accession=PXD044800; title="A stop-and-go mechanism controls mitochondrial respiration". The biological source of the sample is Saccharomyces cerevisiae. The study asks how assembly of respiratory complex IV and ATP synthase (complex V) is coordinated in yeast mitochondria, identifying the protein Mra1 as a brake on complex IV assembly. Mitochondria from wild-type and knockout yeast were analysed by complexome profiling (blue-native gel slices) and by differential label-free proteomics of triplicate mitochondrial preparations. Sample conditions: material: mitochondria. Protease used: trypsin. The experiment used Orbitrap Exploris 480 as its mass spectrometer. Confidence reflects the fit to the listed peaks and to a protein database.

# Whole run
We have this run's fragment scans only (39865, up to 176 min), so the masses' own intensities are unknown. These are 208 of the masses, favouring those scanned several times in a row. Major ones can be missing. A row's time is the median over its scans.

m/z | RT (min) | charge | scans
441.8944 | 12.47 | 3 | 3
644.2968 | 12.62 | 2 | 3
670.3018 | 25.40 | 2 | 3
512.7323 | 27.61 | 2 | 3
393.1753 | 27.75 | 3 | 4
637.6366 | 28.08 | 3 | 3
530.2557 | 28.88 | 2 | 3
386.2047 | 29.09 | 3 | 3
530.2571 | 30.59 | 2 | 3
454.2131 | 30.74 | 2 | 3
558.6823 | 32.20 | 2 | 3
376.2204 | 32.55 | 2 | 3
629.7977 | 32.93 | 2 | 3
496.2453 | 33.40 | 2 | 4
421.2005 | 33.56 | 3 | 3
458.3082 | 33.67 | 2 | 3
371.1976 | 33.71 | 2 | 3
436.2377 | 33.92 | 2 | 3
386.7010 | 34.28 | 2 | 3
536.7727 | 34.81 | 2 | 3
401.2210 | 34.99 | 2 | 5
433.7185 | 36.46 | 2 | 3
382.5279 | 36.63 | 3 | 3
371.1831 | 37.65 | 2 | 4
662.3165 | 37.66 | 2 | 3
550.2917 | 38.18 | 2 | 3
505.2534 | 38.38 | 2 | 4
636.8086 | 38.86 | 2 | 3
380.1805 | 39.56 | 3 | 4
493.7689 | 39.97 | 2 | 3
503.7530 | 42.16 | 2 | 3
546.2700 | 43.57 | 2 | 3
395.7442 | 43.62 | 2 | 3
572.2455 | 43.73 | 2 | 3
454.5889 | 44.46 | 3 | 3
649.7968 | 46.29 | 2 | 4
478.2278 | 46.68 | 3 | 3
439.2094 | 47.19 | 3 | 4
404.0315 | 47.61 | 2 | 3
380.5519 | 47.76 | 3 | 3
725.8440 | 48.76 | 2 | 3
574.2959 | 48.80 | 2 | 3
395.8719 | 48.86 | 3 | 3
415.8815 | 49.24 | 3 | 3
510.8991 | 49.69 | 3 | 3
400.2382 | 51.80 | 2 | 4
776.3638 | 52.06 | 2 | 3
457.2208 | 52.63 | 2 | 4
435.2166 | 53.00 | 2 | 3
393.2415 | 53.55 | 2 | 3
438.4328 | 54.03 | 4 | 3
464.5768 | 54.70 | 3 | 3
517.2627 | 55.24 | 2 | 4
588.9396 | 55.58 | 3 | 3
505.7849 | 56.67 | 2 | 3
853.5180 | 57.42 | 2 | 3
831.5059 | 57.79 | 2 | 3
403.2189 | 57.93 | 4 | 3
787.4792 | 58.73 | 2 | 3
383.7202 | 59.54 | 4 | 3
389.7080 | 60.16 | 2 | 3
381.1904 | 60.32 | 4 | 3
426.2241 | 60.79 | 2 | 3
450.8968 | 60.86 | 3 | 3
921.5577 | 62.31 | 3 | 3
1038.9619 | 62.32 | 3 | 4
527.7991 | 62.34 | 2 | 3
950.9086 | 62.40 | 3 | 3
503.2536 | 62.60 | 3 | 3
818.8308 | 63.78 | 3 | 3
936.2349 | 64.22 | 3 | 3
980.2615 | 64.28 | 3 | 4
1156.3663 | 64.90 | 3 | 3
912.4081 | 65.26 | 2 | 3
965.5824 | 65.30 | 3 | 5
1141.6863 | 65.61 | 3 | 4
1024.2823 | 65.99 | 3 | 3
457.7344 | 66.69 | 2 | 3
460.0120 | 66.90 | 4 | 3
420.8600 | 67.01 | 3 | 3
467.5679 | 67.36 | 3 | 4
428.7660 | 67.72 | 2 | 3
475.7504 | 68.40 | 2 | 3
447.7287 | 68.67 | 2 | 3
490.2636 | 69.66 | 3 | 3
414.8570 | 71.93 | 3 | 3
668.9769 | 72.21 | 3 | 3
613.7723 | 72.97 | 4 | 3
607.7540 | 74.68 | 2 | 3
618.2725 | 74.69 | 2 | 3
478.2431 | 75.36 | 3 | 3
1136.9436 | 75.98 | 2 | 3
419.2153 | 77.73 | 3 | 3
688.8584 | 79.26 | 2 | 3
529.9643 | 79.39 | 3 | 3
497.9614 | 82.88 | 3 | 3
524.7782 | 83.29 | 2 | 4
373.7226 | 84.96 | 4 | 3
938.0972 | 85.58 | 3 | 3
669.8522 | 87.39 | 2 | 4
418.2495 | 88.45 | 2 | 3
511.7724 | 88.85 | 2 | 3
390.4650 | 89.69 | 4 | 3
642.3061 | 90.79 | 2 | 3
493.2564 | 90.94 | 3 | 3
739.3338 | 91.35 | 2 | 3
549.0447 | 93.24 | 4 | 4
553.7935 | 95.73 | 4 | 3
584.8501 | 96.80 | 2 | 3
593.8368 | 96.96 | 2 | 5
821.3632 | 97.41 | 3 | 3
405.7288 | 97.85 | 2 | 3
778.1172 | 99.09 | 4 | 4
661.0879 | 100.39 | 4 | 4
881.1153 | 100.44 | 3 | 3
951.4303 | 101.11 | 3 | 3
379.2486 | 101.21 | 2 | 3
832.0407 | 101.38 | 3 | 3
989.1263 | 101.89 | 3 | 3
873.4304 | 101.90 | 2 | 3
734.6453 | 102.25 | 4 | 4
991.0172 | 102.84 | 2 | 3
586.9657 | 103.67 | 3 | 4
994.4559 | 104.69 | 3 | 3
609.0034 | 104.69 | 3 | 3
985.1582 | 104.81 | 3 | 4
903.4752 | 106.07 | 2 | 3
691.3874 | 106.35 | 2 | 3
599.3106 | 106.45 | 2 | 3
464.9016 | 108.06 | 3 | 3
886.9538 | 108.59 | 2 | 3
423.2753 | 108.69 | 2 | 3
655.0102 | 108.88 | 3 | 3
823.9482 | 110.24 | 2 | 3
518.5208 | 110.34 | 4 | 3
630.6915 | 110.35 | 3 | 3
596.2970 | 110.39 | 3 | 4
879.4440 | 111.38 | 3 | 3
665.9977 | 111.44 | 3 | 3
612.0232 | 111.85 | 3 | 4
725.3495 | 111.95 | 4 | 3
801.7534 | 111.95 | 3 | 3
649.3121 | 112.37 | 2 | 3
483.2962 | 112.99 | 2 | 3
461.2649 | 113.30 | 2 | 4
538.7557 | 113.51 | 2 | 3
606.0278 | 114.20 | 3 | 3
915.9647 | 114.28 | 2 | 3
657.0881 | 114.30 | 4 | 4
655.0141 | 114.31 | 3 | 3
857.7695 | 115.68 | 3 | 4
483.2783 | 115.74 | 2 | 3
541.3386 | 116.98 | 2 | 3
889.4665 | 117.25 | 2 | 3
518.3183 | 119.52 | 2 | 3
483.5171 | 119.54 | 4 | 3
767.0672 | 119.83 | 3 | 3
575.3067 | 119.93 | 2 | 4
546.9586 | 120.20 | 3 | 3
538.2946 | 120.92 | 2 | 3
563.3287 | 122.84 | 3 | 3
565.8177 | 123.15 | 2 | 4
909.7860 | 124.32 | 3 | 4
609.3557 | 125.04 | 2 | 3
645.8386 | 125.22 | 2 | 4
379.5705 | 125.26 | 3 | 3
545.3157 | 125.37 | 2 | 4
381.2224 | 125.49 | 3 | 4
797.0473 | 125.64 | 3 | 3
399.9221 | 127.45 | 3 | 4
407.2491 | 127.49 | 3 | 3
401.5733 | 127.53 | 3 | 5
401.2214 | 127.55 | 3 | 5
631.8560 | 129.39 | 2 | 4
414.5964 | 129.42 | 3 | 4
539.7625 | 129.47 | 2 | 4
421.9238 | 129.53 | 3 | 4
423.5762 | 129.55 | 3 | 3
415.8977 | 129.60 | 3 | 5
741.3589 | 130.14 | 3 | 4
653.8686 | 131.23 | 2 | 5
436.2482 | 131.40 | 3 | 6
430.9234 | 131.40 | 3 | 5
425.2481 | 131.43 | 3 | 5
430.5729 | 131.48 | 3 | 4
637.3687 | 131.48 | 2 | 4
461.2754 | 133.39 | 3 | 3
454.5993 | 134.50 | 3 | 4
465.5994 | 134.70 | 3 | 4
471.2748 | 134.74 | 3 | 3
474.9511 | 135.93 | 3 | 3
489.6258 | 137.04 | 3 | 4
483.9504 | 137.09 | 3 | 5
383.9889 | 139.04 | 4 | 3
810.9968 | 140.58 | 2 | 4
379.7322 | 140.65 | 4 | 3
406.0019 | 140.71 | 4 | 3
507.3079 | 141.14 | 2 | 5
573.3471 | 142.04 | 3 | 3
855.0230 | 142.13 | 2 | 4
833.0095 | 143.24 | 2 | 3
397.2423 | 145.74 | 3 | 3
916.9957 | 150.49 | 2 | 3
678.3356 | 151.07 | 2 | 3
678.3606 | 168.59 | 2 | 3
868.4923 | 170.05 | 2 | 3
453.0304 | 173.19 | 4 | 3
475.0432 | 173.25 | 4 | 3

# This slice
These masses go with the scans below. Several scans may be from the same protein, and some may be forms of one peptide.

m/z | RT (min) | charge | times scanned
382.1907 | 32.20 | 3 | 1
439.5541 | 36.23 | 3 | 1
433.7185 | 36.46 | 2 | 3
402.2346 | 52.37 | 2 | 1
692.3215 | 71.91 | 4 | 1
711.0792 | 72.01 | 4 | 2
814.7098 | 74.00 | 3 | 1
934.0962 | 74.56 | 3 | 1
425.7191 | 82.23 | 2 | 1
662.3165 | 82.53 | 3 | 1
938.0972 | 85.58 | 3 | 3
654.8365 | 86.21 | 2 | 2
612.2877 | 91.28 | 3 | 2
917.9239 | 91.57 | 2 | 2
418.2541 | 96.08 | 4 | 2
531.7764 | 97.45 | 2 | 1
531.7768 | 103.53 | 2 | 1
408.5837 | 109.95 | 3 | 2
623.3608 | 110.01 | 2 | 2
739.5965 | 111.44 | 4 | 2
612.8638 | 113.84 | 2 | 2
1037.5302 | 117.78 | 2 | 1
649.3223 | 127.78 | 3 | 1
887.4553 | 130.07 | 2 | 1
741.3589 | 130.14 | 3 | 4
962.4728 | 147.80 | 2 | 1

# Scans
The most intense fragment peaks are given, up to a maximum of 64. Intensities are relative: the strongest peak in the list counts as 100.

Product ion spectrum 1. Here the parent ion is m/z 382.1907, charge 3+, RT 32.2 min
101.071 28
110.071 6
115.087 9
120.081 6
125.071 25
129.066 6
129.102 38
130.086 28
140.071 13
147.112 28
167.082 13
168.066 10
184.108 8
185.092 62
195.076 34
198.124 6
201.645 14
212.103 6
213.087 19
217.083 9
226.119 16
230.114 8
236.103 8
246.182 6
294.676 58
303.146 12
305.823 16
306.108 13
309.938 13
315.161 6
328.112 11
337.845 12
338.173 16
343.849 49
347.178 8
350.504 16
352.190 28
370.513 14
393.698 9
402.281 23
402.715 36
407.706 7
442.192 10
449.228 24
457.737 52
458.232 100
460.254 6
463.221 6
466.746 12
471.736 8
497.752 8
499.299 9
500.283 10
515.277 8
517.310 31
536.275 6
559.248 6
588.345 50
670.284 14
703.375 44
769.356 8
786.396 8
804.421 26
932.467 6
Candidates:
  DPQTDADRVK (very high, 99%)
Explained peaks:
101.07 imm. Q
129.10 y1-H2O
130.09 y1-NH3
147.11 y1
185.09 a2
195.08 b2-H2O
198.12 int(PQ-CO)
201.65 y3²⁺
212.10 int(QT-H2O)
213.09 b2
217.08 int(TD)
226.12 int(PQ)
230.11 int(QT)
246.18 y2
294.68 y5²⁺
343.85 y9³⁺
352.19 y6²⁺
402.28 y3
402.72 y7²⁺
442.19 b4
457.74 y8-H2O²⁺
458.23 y8-NH3²⁺
466.75 y8²⁺
499.30 y4-H2O
500.28 y4-NH3
515.28 y9²⁺
517.31 y4
588.35 y5
703.38 y6
804.42 y7

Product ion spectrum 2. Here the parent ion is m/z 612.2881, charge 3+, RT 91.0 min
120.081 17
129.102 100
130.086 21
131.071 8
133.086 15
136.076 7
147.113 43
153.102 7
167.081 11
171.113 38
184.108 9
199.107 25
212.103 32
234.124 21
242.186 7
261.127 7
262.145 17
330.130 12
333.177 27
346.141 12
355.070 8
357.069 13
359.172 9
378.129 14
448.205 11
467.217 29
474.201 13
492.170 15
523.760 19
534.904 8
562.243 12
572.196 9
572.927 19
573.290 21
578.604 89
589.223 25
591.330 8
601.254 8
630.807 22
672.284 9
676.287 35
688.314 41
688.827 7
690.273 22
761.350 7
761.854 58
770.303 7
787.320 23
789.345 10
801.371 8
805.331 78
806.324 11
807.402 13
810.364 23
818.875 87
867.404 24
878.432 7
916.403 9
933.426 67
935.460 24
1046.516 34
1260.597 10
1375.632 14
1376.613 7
Candidates:
  TPNFDDVLKENNDADK (very high, 99%)
Explained peaks:
120.08 imm. F
129.10 y1-H2O
130.09 y1-NH3
147.11 y1
171.11 a2
184.11 int(PN-CO)
199.11 b2
212.10 int(PN)
242.19 int(LK)
330.13 int(DDV)
333.18 y3
359.17 int(PNF)
378.13 int(FDD)
448.21 y4
467.22 y8²⁺
474.20 int(PNFD)
492.17 int(NFDD)
523.76 y9²⁺
562.24 y5
573.29 y10²⁺
578.60 y15³⁺
589.22 int(PNFDD)
630.81 y11²⁺
676.29 y6
688.31 y12²⁺
690.27 b6
761.35 a7
761.85 y13²⁺
787.32 y7-H2O
789.35 b7
805.33 y7
810.36 y14-NH3²⁺
818.88 y14²⁺
867.40 y15²⁺
916.40 y8-NH3
933.43 y8
1046.52 y9
1260.60 y11
1375.63 y12

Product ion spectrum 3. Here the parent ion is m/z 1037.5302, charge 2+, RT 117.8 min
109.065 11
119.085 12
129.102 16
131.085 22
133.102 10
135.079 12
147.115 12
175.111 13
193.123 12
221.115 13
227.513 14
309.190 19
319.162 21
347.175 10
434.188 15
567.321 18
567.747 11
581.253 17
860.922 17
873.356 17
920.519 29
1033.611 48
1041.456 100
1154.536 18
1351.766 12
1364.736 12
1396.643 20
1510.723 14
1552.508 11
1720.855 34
Candidates:
  KGPAPLNLEIPAYEFDGDK (very high, 99%)
Explained peaks:
129.10 y1-H2O
147.12 y1
319.16 y3
434.19 y4
581.25 y5
860.92 y15²⁺
873.36 y7
920.52 b9
1033.61 b10
1041.46 y9
1154.54 y10
1364.74 b13
1396.64 y12
1510.72 y13
1720.86 y15

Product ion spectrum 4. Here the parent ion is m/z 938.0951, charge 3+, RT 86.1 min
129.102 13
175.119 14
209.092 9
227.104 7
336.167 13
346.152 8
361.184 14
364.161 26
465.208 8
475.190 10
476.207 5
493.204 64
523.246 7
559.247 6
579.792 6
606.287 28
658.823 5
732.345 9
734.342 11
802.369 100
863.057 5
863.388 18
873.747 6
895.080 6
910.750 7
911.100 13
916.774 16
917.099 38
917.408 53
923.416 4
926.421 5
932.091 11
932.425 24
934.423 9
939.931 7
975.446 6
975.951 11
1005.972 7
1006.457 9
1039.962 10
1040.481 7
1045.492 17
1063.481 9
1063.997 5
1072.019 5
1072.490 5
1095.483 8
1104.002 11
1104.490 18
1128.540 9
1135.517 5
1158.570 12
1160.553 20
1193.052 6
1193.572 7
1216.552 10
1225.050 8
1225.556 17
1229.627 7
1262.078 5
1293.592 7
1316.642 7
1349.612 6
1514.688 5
Candidates:
  (fo)-TPHEIQEANSVDM(ox)SALKDPQTDADR (high, 85%)
  something unlisted (very low, 15%)
Explained peaks:
175.12 y1
209.09 b2-H2O
227.10 b2
336.17 a3
346.15 b3-H2O
361.18 y3
364.16 b3
465.21 a4
475.19 b4-H2O
476.21 y4
493.20 b4
523.25 y9²⁺
559.25 y5-H2O
579.79 y10²⁺
606.29 b5
658.82 y12²⁺
732.35 y13²⁺
734.34 b6
802.37 y7
863.39 b7
895.08 y24³⁺
917.41 y8
932.09 precursor-H2O³⁺
932.43 precursor-NH3³⁺
934.42 b8
939.93 y17²⁺
975.45 y18²⁺
975.95 y18²⁺ M+1
1005.97 b18²⁺
1039.96 y19²⁺
1045.49 y9
1095.48 y20-NH3²⁺
1104.00 y20²⁺
1128.54 y21-CH4SO²⁺
1135.52 b10
1158.57 y10
1160.55 y21²⁺
1216.55 b11-H2O
1225.05 y22²⁺
1225.56 y22²⁺ M+1
1229.63 y11
1262.08 b23²⁺
1293.59 y23²⁺
1316.64 y12
1349.61 b12

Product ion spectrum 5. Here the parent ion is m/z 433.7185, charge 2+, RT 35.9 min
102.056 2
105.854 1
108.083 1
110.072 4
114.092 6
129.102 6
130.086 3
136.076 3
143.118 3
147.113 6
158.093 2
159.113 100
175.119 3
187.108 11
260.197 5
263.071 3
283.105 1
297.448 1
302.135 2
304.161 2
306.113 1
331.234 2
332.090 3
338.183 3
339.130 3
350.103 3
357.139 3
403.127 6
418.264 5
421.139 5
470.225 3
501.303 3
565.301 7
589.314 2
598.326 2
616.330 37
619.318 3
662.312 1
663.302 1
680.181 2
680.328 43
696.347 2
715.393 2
Candidates:
  SVDM(ox)SALK (very high, 99%)
Explained peaks:
129.10 y1-H2O
130.09 y1-NH3
147.11 y1
159.11 a2
187.11 b2
260.20 y2
263.07 int(DM(ox))
302.14 b3
306.11 int(M(ox)SA)
331.23 y3
332.09 int(DM(ox)S-H2O)
350.10 int(DM(ox)S)
418.26 y4
421.14 int(DM(ox)SA)
501.30 y5-CH4SO
565.30 y5
616.33 y6-CH4SO
662.31 y6-H2O
663.30 y6-NH3
680.33 y6

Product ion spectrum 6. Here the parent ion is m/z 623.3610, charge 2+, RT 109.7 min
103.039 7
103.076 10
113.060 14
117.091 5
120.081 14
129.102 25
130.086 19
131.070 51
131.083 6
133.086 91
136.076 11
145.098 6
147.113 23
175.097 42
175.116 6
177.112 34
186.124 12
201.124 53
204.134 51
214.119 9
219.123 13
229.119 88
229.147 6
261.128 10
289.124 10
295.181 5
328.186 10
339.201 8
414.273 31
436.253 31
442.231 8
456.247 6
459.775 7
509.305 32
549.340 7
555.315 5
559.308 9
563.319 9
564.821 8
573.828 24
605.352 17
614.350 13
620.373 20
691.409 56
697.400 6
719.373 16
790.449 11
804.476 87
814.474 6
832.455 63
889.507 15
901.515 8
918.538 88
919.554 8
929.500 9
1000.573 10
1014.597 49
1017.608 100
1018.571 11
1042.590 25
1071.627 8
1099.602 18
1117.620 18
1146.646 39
Candidates: none found

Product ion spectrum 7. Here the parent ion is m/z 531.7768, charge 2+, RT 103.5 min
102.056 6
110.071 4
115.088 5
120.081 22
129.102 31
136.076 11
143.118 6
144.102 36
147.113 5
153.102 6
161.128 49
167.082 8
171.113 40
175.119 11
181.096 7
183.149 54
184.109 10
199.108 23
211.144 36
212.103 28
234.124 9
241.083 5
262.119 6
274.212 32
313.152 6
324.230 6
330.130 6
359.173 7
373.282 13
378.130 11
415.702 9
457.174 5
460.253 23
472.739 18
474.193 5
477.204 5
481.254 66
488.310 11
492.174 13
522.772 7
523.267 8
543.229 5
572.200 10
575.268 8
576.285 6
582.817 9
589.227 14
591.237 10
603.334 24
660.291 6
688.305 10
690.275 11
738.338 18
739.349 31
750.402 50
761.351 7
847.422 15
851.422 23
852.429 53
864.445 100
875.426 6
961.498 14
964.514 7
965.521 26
Candidates: no reliable match

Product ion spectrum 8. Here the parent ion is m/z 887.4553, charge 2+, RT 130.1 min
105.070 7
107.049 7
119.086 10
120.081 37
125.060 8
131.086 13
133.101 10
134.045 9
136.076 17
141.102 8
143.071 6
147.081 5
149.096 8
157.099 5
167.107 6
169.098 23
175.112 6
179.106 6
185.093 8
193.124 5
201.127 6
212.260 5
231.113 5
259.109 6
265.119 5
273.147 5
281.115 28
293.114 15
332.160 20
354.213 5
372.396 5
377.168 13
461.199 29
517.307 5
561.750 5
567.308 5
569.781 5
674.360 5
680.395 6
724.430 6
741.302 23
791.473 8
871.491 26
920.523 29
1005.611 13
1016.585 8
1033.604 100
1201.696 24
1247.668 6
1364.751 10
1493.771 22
Against scan 3, this peptide measures about 300.15 Da lighter. Recurring here: scan 3's b9, b10 and b13. Shifted by that mass: that scan's y9 to 741.30 (y6 here).
Candidates:
  KGPAPLNLEIPAYEFD (very high, 99%)
Explained peaks:
120.08 imm. F
134.05 y1
136.08 imm. Y
169.10 b2-NH3
265.12 int(YE-CO)
281.12 y2
293.11 int(YE)
332.16 int(PAY)
354.21 b4
517.31 b10²⁺
674.36 b13-NH3²⁺
680.40 int(PLNLEI)
741.30 y6
791.47 b8
920.52 b9
1005.61 a10
1016.59 b10-NH3
1033.60 b10
1201.70 b12
1364.75 b13

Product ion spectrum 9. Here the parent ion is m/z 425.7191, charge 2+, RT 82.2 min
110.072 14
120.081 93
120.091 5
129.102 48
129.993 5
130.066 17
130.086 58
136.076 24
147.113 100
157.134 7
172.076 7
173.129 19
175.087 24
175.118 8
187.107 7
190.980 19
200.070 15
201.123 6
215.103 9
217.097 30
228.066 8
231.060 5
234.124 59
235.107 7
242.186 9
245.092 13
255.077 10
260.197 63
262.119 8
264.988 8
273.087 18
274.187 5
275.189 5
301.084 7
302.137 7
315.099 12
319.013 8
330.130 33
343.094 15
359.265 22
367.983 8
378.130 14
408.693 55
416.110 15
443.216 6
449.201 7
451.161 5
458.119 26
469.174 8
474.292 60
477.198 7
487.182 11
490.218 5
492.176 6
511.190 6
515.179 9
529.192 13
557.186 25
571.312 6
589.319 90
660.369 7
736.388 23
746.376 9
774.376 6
Candidates:
  NFDDVLK (very high, 99%)
Explained peaks:
120.08 imm. F
129.10 y1-H2O
130.09 y1-NH3
147.11 y1
187.11 int(DV-CO)
215.10 int(DV)
231.06 int(DD)
234.12 a2
242.19 y2-H2O
245.09 b2-NH3
260.20 y2
262.12 b2
330.13 int(DDV)
359.27 y3
378.13 int(FDD)
443.22 int(DDVL)
474.29 y4
477.20 int(FDDV)
492.18 b4
571.31 y5-H2O
589.32 y5
736.39 y6

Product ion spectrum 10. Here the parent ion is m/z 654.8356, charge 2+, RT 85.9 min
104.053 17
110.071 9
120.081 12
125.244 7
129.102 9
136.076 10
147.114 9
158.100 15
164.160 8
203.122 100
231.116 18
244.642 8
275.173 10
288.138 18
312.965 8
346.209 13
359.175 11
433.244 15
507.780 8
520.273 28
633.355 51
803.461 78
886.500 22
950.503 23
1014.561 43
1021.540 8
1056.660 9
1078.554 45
Candidates:
  MVGAM(ox)GLLSSAGAK (very high, 99%)
Explained peaks:
104.05 imm. M
129.10 y1-H2O
147.11 y1
203.12 a2
231.12 b2
275.17 y3
288.14 b3
346.21 y4
359.18 b4
433.24 y5
520.27 y6
633.36 y7
803.46 y9
886.50 y10-CH4SO
950.50 y10
1014.56 y12-CH4SO
1021.54 y11
1078.55 y12

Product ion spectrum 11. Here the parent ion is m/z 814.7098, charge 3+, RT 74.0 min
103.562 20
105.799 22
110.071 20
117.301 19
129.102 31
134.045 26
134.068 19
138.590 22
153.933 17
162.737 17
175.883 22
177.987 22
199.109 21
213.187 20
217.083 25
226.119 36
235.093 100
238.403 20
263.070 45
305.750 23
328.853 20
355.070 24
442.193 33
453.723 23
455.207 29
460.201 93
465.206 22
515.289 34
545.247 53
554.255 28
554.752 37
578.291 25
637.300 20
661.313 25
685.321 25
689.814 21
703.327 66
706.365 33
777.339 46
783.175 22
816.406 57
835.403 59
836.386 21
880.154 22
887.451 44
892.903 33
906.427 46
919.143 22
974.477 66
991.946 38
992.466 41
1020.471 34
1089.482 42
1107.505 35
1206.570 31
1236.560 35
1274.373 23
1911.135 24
Candidates:
  TPHEIQEANSVDM(ox)SALKDPQTD (very high, 99%)
Explained peaks:
110.07 imm. H
134.05 y1
199.11 b2
217.08 y2-H2O
226.12 int(PQ)
235.09 y2
263.07 int(DM(ox))
442.19 y4-H2O
453.72 b8²⁺
460.20 y4
465.21 b4
545.25 b10-H2O²⁺
554.26 b10²⁺
554.75 b10²⁺ M+1
578.29 b5
661.31 b12²⁺
685.32 y6-H2O
703.33 y6
706.37 b6
816.41 y7
835.40 b7
887.45 y8
906.43 b8
974.48 y9
991.95 b18²⁺
1020.47 b9
1089.48 b10-H2O
1107.51 b10
1206.57 b11
1236.56 y11

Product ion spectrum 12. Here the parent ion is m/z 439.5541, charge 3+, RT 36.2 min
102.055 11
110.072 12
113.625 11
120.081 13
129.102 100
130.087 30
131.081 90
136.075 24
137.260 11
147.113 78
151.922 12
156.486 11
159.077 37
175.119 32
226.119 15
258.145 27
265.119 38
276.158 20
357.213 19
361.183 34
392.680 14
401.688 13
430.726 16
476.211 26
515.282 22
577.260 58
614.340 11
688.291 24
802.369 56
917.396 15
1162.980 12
Compared with scan 4, the neutral mass is about 1495.62 Da lighter. The peaks in common include scan 4's y1, y3, y4, y7 and y8.
Candidates:
  SALKDPQTDADR (very high, 99%)
Explained peaks:
131.08 a2
159.08 b2
175.12 y1
226.12 int(PQ)
258.15 b5²⁺
357.21 int(LKD)
361.18 y3
392.68 y7-H2O²⁺
401.69 y7²⁺
476.21 y4
515.28 b5
577.26 y5
688.29 y6-NH3
802.37 y7
917.40 y8

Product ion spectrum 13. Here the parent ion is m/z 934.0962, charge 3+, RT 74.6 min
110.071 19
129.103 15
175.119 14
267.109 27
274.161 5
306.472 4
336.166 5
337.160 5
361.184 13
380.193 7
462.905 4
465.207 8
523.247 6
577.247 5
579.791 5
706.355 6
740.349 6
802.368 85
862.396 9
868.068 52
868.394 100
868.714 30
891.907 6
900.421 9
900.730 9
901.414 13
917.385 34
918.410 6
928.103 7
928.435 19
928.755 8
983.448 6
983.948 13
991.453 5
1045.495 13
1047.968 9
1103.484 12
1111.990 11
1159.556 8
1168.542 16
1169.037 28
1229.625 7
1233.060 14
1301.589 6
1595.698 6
Relative to scan 12, this peptide measures about 1483.63 Da heavier. Recurring here: that scan's y1, y3, y7 and y8.
Candidates:
  TPHEIQEANSVDM(diox)SALKDPQTDADR (high, 85%)
  something unlisted (very low, 15%)
Explained peaks:
110.07 imm. H
175.12 y1
267.11 int(HE)
336.17 b3
361.18 y3
380.19 int(HEI)
465.21 b4
523.25 y9²⁺
579.79 y10²⁺
706.36 b6
740.35 y13²⁺
802.37 y7
917.39 y8
928.10 precursor-H2O³⁺
928.44 precursor-NH3³⁺
983.45 y18²⁺
983.95 y18²⁺ M+1
991.45 b18-NH3²⁺
1045.50 y9
1047.97 y19²⁺
1103.48 y20-NH3²⁺
1111.99 y20²⁺
1168.54 y21²⁺
1169.04 y21²⁺ M+1
1229.63 y11
1233.06 y22²⁺
1301.59 y23²⁺

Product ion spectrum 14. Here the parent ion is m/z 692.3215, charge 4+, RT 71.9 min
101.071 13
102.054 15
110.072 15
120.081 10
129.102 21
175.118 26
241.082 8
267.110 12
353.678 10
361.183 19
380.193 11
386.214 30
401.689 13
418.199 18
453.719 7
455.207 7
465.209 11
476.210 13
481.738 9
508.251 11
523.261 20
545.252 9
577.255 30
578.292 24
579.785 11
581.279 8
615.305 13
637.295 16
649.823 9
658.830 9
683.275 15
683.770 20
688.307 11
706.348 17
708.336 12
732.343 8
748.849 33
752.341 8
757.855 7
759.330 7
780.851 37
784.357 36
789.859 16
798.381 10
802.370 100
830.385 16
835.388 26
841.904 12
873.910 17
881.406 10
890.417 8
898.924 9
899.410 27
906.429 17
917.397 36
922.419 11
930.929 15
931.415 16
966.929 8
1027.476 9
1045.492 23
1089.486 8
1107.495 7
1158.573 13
Against scan 4, the neutral mass is about 46.01 Da lighter. Recurring here: scan 4's y4, y7, y8, y9, y10, y10²⁺, y12²⁺ and y13²⁺.
Candidates:
  TPHEIQEANSVD(-h2o)M(ox)SALKDPQTDADR (moderate, 75%)
  TPHEIQEANS(-h2o)VDM(ox)SALKDPQTDADR (very low, 10%)
  something unlisted (very low, 15%)
Localization is not certain.
Explained peaks (first sequence):
101.07 imm. Q
102.05 imm. E
110.07 imm. H
175.12 y1
267.11 int(HE)
353.68 b6²⁺
361.18 y3
380.19 int(HEI)
401.69 y7²⁺
418.20 b7²⁺
453.72 b8²⁺
465.21 b4
476.21 y4
508.25 int(HEIQ)
545.25 b10-H2O²⁺
577.26 y5
578.29 b5
579.79 y10²⁺
615.31 y11²⁺
649.82 y12-H2O²⁺
658.83 y12²⁺
706.35 b6
732.34 y13²⁺
748.85 y14-CH4SO²⁺
780.85 y14²⁺
784.36 y7-H2O
798.38 y15-CH4SO²⁺
802.37 y7
830.39 y15²⁺
835.39 b7
841.90 y16-CH4SO²⁺
873.91 y16²⁺
898.92 y17-CH4SO²⁺
906.43 b8
917.40 y8
922.42 y17-NH3²⁺
930.93 y17²⁺
1027.48 y9-H2O
1045.49 y9
1089.49 b10-H2O
1107.50 b10
1158.57 y10

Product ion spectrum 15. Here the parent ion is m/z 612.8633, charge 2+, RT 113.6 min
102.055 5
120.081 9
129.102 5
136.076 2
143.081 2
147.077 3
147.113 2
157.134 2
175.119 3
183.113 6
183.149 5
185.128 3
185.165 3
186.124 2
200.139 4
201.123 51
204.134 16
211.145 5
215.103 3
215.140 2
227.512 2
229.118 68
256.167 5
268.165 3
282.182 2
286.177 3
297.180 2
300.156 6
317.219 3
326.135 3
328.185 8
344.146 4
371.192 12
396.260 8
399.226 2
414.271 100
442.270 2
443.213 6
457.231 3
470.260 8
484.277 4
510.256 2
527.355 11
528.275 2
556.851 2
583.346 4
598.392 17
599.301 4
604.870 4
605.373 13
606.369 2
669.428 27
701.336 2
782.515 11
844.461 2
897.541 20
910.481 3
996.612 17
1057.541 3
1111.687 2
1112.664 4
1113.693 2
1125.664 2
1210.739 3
Candidates:
  VEVN(deam)LAAIPLGK (very high, 99%)
Explained peaks:
102.06 imm. E
129.10 y1-H2O
143.08 int(AA)
147.11 y1
157.13 int(LA-CO)
183.15 int(IP-CO)
185.13 int(LA)
186.12 y2-H2O
201.12 a2
204.13 y2
211.15 int(IP)
215.10 int(VN(deam))
229.12 b2
256.17 int(LAA)
268.17 int(PLG)
282.18 int(AIP)
300.16 int(N(deam)LA)
317.22 y3
326.14 int(EVN(deam)-H2O)
328.19 b3
344.15 int(EVN(deam))
371.19 int(N(deam)LAA)
396.26 y4-H2O
399.23 int(VN(deam)LA)
414.27 y4
443.21 b4
457.23 int(EVN(deam)L)
527.36 y5
598.39 y6
669.43 y7
782.52 y8
897.54 y9
996.61 y10

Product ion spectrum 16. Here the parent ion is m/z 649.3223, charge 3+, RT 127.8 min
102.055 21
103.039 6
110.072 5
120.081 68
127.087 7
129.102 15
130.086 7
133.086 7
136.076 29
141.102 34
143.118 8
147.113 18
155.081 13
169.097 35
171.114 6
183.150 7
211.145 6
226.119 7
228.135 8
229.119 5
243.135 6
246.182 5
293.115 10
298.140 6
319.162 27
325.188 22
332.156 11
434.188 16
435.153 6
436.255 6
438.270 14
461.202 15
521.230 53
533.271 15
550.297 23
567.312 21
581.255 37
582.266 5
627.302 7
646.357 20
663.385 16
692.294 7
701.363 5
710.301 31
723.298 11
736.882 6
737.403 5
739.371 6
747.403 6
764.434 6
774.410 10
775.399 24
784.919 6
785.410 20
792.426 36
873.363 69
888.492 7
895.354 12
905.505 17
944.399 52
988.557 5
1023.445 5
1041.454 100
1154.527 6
Against scan 3, the neutral mass is about 128.10 Da lighter. Recurring here: that scan's y1, y3, y4, y5, y7, y9 and y10. Moved by the same mass: that scan's b9 to 792.43 (b8 here), b10 to 905.51 (b9 here).
Candidates:
  GPAPLNLEIPAYEFDGDK (very high, 99%)
Explained peaks:
102.06 imm. E
120.08 imm. F
127.09 a2
129.10 y1-H2O
130.09 y1-NH3
136.08 imm. Y
141.10 int(PA-CO)
147.11 y1
155.08 b2
169.10 int(PA)
183.15 int(PL-CO)
211.15 int(PL)
226.12 b3
228.14 int(LN)
243.14 int(LE)
293.12 int(YE)
319.16 y3
325.19 int(PLN)
434.19 y4
435.15 int(FDGD)
436.26 b5
438.27 int(PLNL)
461.20 int(PAYE)
521.23 y9²⁺
533.27 b6-NH3
550.30 b6
567.31 int(PLNLE)
581.26 y5
646.36 b7-NH3
663.39 b7
692.29 y6-H2O
710.30 y6
723.30 int(PAYEFD)
764.43 a8
774.41 b8-H2O
775.40 b8-NH3
792.43 b8
873.36 y7
905.51 b9
944.40 y8
1023.45 y9-H2O
1041.45 y9
1154.53 y10

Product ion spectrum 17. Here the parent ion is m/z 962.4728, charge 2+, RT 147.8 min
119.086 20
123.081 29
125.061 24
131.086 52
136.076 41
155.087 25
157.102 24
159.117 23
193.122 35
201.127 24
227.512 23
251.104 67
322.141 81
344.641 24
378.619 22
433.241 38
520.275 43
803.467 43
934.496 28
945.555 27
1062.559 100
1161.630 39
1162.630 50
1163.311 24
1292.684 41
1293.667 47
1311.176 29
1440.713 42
Against scan 10, the neutral mass is about 615.27 Da heavier. Shared peaks include that scan's y5, y6 and y9.
Candidates:
  SYAYFMVGAMGLLSSAGAK (very high, 99%)
Explained peaks:
136.08 imm. Y
251.10 b2
322.14 b3
433.24 y5
520.28 y6
803.47 y9
934.50 y10
1062.56 y12
1161.63 y13
1162.63 y13 M+1
1292.68 y14

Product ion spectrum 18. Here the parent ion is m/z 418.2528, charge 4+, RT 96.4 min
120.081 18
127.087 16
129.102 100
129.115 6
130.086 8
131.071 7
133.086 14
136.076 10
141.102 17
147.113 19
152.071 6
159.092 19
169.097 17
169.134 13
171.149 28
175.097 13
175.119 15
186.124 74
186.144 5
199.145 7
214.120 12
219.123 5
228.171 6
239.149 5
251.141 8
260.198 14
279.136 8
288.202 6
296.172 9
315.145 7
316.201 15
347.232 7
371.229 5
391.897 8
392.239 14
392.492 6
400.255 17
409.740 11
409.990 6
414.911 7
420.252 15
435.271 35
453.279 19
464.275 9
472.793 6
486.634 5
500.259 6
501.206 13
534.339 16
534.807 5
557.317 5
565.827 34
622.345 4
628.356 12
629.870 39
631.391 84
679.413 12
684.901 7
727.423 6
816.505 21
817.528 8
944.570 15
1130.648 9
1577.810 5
Candidates:
  NVVVKWQGKPVFIR (very high, 99%)
Explained peaks:
120.08 imm. F
129.12 imm. R
159.09 imm. W
171.15 int(VV-CO)
175.12 y1
186.12 a2
199.15 int(VV)
214.12 b2
228.17 int(VK)
288.20 y2
315.15 int(WQ)
316.20 y5²⁺
420.25 y10³⁺
435.27 y3
453.28 y11³⁺
464.28 y8-NH3²⁺
472.79 y8²⁺
500.26 int(KWQG)
534.34 y4
557.32 y9-NH3²⁺
565.83 y9²⁺
629.87 y10²⁺
631.39 y5
679.41 y11²⁺
816.51 y7
944.57 y8
1130.65 y9

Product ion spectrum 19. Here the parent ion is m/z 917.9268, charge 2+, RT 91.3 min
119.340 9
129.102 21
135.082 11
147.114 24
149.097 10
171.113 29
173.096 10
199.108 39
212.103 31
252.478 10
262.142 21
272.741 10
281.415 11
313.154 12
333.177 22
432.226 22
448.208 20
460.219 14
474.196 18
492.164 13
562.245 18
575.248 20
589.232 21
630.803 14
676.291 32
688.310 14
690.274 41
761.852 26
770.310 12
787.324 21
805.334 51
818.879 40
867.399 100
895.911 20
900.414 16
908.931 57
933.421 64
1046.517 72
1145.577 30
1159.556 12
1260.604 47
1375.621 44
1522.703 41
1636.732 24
The same neutral mass as scan 2, at another charge and at about the same time. Shared peaks include scan 2's y9, y11, y11²⁺, y12, y12²⁺, y13²⁺, y14²⁺ and y15²⁺.
Candidates:
  TPNFDDVLKENNDADK (very high, 99%)
Explained peaks:
129.10 y1-H2O
147.11 y1
171.11 a2
199.11 b2
212.10 int(PN)
262.14 y2
313.15 b3
333.18 y3
432.23 a4
448.21 y4
460.22 b4
474.20 int(PNFD)
562.25 y5
575.25 b5
630.80 y11²⁺
676.29 y6
688.31 y12²⁺
690.27 b6
761.85 y13²⁺
787.32 y7-H2O
805.33 y7
818.88 y14²⁺
867.40 y15²⁺
908.93 precursor-H2O²⁺
933.42 y8
1046.52 y9
1145.58 y10
1159.56 b10
1260.60 y11
1375.62 y12
1522.70 y13
1636.73 y14

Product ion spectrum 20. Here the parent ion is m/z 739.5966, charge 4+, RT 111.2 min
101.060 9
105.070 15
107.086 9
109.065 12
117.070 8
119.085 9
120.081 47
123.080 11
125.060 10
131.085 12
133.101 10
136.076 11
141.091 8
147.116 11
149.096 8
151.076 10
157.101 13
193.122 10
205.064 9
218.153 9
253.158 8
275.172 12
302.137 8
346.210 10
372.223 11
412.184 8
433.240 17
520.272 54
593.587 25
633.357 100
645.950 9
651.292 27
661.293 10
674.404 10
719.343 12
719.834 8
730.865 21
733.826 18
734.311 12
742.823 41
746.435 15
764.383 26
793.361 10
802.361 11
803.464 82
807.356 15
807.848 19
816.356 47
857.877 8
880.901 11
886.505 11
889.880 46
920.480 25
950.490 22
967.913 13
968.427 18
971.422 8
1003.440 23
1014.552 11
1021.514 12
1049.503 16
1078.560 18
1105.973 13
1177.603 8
Relative to scan 10, this peptide measures about 1646.70 Da heavier. Shared peaks include that scan's y3, y4, y5, y6, y7, y9, y10 and y12.
Candidates:
  ENNDADKGRSYAYFM(ox)VGAM(ox)GLLSSAGAK (very high, 99%)
Explained peaks:
120.08 imm. F
136.08 imm. Y
147.12 y1
205.06 int(M(ox)G)
218.15 y2
275.17 y3
346.21 y4
433.24 y5
520.27 y6
593.59 b15³⁺
633.36 y7
661.29 b12²⁺
733.83 b13-H2O²⁺
734.31 b13-NH3²⁺
742.82 b13²⁺
746.44 y8
803.46 y9
807.36 b14-H2O²⁺
807.85 b14-NH3²⁺
816.36 b14²⁺
886.51 y10-CH4SO
889.88 b15²⁺
950.49 y10
967.91 b17²⁺
1003.44 b18²⁺
1014.55 y12-CH4SO
1078.56 y12

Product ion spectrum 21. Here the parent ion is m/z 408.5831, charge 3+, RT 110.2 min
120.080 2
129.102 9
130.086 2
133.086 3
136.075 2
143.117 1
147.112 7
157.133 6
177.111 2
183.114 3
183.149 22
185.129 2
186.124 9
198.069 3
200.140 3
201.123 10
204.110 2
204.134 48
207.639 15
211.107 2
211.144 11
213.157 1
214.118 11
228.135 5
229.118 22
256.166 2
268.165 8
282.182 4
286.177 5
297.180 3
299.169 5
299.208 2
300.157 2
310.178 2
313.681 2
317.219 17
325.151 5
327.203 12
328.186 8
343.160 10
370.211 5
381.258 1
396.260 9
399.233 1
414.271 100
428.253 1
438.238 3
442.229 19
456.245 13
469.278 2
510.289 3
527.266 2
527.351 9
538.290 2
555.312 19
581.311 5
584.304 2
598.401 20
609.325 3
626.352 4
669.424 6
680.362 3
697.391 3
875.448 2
Compared with scan 15, this peptide measures about 0.98 Da lighter. The peaks in common include scan 15's b2, b3, y1, y2, y3, y4, y5 and y7. Moved by the same mass: scan 15's b4 to 442.23.
Candidates:
  VEVNLAAIPLGK (very high, 99%)
Explained peaks:
129.10 y1-H2O
130.09 y1-NH3
147.11 y1
157.13 int(LA-CO)
183.15 int(IP-CO)
185.13 int(LA)
186.12 y2-H2O
200.14 int(NL-CO)
201.12 a2
204.13 y2
207.64 y4²⁺
211.11 b2-H2O
211.14 int(IP)
214.12 int(VN)
228.14 int(NL)
229.12 b2
256.17 int(LAA)
268.17 int(PLG)
282.18 int(AIP)
299.17 int(NLA)
299.21 y3-H2O
310.18 b3-H2O
317.22 y3
325.15 int(EVN-H2O)
327.20 int(VNL)
328.19 b3
343.16 int(EVN)
370.21 int(NLAA)
396.26 y4-H2O
414.27 y4
442.23 b4
456.25 int(EVNL)
527.35 y5
538.29 b5-NH3
555.31 b5
609.33 b6-NH3
626.35 b6
669.42 y7
680.36 b7-NH3
697.39 b7

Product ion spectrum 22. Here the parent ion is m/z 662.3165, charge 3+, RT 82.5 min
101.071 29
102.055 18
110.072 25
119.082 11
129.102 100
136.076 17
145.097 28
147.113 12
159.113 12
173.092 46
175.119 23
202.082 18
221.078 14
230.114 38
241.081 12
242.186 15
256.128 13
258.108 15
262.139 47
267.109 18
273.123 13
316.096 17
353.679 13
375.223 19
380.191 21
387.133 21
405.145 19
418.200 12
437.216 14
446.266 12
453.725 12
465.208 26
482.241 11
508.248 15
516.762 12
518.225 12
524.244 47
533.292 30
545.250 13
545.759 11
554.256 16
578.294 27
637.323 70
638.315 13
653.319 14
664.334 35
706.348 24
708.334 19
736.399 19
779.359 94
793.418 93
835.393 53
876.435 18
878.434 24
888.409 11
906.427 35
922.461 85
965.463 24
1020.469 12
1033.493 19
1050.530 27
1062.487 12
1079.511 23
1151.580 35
Compared with scan 11, the neutral mass is about 457.18 Da lighter. Shared peaks include that scan's b4, b5, b6, b7, b8, b8²⁺, b9 and b10²⁺.
Candidates:
  TPHEIQEANSVDMSALKD (very high, 99%)
Explained peaks:
101.07 imm. Q
102.06 imm. E
110.07 imm. H
262.14 y2
353.68 b6²⁺
375.22 y3
380.19 int(HEI)
405.15 int(DMSA)
418.20 b7²⁺
437.22 a4
446.27 y4
453.73 b8²⁺
465.21 b4
508.25 int(HEIQ)
533.29 y5
545.25 b10-H2O²⁺
554.26 b10²⁺
578.29 b5
664.33 y6
706.35 b6
779.36 y7
835.39 b7
878.43 y8
888.41 b8-H2O
906.43 b8
965.46 y9
1020.47 b9
1062.49 y10-NH3
1079.51 y10

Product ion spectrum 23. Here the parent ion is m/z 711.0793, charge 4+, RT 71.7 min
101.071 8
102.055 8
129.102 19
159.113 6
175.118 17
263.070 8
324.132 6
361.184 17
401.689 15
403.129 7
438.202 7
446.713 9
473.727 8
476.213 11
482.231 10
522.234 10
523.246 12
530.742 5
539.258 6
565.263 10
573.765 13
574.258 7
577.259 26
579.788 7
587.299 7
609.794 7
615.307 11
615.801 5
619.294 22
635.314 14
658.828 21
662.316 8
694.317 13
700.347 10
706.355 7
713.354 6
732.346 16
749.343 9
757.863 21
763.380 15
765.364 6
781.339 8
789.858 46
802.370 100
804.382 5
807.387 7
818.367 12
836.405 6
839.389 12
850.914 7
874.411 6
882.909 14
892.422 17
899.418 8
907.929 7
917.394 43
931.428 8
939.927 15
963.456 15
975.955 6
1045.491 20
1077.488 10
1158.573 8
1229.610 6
Relative to scan 4, this peptide measures about 29.02 Da heavier. Shared peaks include that scan's y9, y9²⁺, y10, y10²⁺, y11, y12²⁺, y13²⁺ and y17²⁺. Shifted by that mass: that scan's b4 to 522.23, b5 to 635.31, b6 to 763.38, b7 to 892.42, b8 to 963.46.
Candidates:
  TPH(cam)EIQEANSVDM(ox)SALKDPQTDADR (low, 50%)
  TPHE(cam)IQEANSVDM(ox)SALKDPQTDADR (very low, 15%)
  (cam)-TPHEIQEANSVDM(ox)SALKDPQTDADR (very low, 10%)
  something unlisted (very low, 25%)
Localization is not certain.
Explained peaks (first sequence):
101.07 imm. Q
102.06 imm. E
175.12 y1
263.07 int(DM(ox))
324.13 int(H(cam)E)
361.18 y3
401.69 y7²⁺
438.20 b7-NH3²⁺
446.71 b7²⁺
476.21 y4
482.23 b8²⁺
522.23 b4
523.25 y9²⁺
530.74 b9-NH3²⁺
539.26 b9²⁺
573.77 b10-H2O²⁺
574.26 b10-NH3²⁺
577.26 y5
579.79 y10²⁺
615.31 y11²⁺
635.31 b5
658.83 y12²⁺
700.35 y13-CH4SO²⁺
732.35 y13²⁺
757.86 y14-CH4SO²⁺
763.38 b6
781.34 y14-NH3²⁺
789.86 y14²⁺
802.37 y7
839.39 y15²⁺
850.91 y16-CH4SO²⁺
874.41 b7-H2O
882.91 y16²⁺
892.42 b7
907.93 y17-CH4SO²⁺
917.39 y8
931.43 y17-NH3²⁺
939.93 y17²⁺
963.46 b8
1045.49 y9
1077.49 b9
1158.57 y10
1229.61 y11

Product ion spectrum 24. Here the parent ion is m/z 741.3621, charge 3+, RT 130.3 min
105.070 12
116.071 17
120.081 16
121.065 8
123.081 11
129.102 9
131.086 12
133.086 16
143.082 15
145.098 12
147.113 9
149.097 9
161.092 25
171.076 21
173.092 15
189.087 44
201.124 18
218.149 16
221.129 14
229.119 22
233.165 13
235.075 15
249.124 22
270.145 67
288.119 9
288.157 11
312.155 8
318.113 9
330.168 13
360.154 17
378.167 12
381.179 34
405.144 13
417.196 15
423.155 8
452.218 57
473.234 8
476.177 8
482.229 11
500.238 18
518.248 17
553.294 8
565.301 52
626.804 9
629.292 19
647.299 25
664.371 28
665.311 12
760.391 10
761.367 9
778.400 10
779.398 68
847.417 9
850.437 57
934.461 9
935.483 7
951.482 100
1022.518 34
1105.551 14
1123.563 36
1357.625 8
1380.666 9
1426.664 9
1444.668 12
Candidates:
  STVETFISSM(ox)TATADVLAM(diox)AK (high, 90%)
Explained peaks:
120.08 imm. F
129.10 y1-H2O
145.10 int(TA-CO)
147.11 y1
161.09 a2
171.08 b2-H2O
173.09 int(TA)
189.09 b2
201.12 y2-NH3
218.15 y2
221.13 int(TF-CO)
229.12 int(VE)
235.08 int(SM(ox))
249.12 int(TF)
270.15 b3-H2O
288.12 int(TAD)
288.16 b3
312.16 int(TVE-H2O)
330.17 int(TVE)
360.15 int(ETF-H2O)
378.17 int(ETF)
381.18 y3
417.20 b4
423.16 int(SSM(ox)T)
452.22 y4
500.24 b5-H2O
518.25 b5
565.30 y5
626.80 y12-H2O²⁺
647.30 b6-H2O
664.37 y6
665.31 b6
760.39 b7-H2O
778.40 b7
779.40 y7
847.42 b8-H2O
850.44 y8
934.46 b9-H2O
951.48 y9
1022.52 y10
1105.55 y11-H2O
1123.56 y11
1357.63 y13
1380.67 y14-CH4SO
1426.66 y14-H2O
1444.67 y14

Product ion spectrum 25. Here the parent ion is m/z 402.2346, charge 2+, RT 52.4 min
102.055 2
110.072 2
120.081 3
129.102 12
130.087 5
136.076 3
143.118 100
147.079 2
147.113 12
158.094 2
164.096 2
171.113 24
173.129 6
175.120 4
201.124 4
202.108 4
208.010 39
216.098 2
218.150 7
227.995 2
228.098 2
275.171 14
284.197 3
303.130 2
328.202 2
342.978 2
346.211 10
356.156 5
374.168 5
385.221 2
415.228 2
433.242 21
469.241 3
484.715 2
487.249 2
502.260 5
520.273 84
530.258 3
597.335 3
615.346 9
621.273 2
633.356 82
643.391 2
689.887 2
Against scan 10, the neutral mass is about 505.20 Da lighter. The peaks in common include that scan's y1, y3, y4, y5, y6 and y7.
Candidates:
  GLLSSAGAK (very high, 99%)
Explained peaks:
129.10 y1-H2O
130.09 y1-NH3
143.12 a2
147.11 y1
171.11 b2
201.12 y2-NH3
216.10 int(SAG)
218.15 y2
275.17 y3
284.20 b3
303.13 int(SSAG)
346.21 y4
415.23 y5-H2O
433.24 y5
502.26 y6-H2O
520.27 y6
615.35 y7-H2O
633.36 y7

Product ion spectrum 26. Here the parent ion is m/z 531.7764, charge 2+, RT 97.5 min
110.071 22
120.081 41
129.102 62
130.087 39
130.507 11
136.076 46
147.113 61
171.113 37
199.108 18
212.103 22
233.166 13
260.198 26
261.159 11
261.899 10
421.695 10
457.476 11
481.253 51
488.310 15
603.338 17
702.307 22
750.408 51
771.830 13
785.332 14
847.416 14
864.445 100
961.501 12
Candidates: no reliable match

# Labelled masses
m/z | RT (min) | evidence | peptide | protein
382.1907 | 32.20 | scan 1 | DPQTDADRVK | RIP1
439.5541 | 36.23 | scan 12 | SALKDPQTDADR | RIP1
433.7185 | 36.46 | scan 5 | SVDM(ox)SALK | RIP1
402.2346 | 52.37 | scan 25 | GLLSSAGAK | RIP1
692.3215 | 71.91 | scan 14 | TPHEIQEANSVD(-h2o)M(ox)SALKDPQTDADR (site uncertain) | RIP1
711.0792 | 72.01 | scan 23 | TPH(cam)EIQEANSVDM(ox)SALKDPQTDADR (uncertain) | RIP1, if the peptide is right
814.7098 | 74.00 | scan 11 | TPHEIQEANSVDM(ox)SALKDPQTD | RIP1
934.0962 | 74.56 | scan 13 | TPHEIQEANSVDM(diox)SALKDPQTDADR | RIP1
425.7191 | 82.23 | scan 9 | NFDDVLK | RIP1
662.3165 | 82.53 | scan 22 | TPHEIQEANSVDMSALKD | RIP1
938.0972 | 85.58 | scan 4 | (fo)-TPHEIQEANSVDM(ox)SALKDPQTDADR | RIP1
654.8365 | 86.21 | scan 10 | MVGAM(ox)GLLSSAGAK | RIP1
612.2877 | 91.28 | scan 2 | TPNFDDVLKENNDADK | RIP1
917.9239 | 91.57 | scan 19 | TPNFDDVLKENNDADK | RIP1
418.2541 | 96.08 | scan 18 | NVVVKWQGKPVFIR | RIP1
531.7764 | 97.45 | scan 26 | no label | -
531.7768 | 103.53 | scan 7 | no label | -
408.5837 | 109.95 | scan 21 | VEVNLAAIPLGK | RIP1
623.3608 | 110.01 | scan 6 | no label | -
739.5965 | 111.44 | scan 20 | ENNDADKGRSYAYFM(ox)VGAM(ox)GLLSSAGAK | RIP1
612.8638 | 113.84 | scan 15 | VEVN(deam)LAAIPLGK | RIP1
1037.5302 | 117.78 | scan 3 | KGPAPLNLEIPAYEFDGDK | RIP1
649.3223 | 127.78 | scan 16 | GPAPLNLEIPAYEFDGDK | RIP1
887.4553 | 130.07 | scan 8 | KGPAPLNLEIPAYEFD | RIP1
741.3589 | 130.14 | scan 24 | STVETFISSM(ox)TATADVLAM(diox)AK | RIP1
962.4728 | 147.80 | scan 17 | SYAYFMVGAMGLLSSAGAK | RIP1

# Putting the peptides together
- Scans 1, 2, 3, 4, 5, 8, 9, 10, 11, 12, 13, 14, 15, 16, 17, 18, 19, 20, 21, 22, 24 and 25: 18 peptides of Cytochrome b-c1 complex subunit Rieske, mitochondrial (RIP1, P08067). These scans cover residues 36-119, 122-148 and 193-211 of its 215 residues. Scan 23 may belong here too.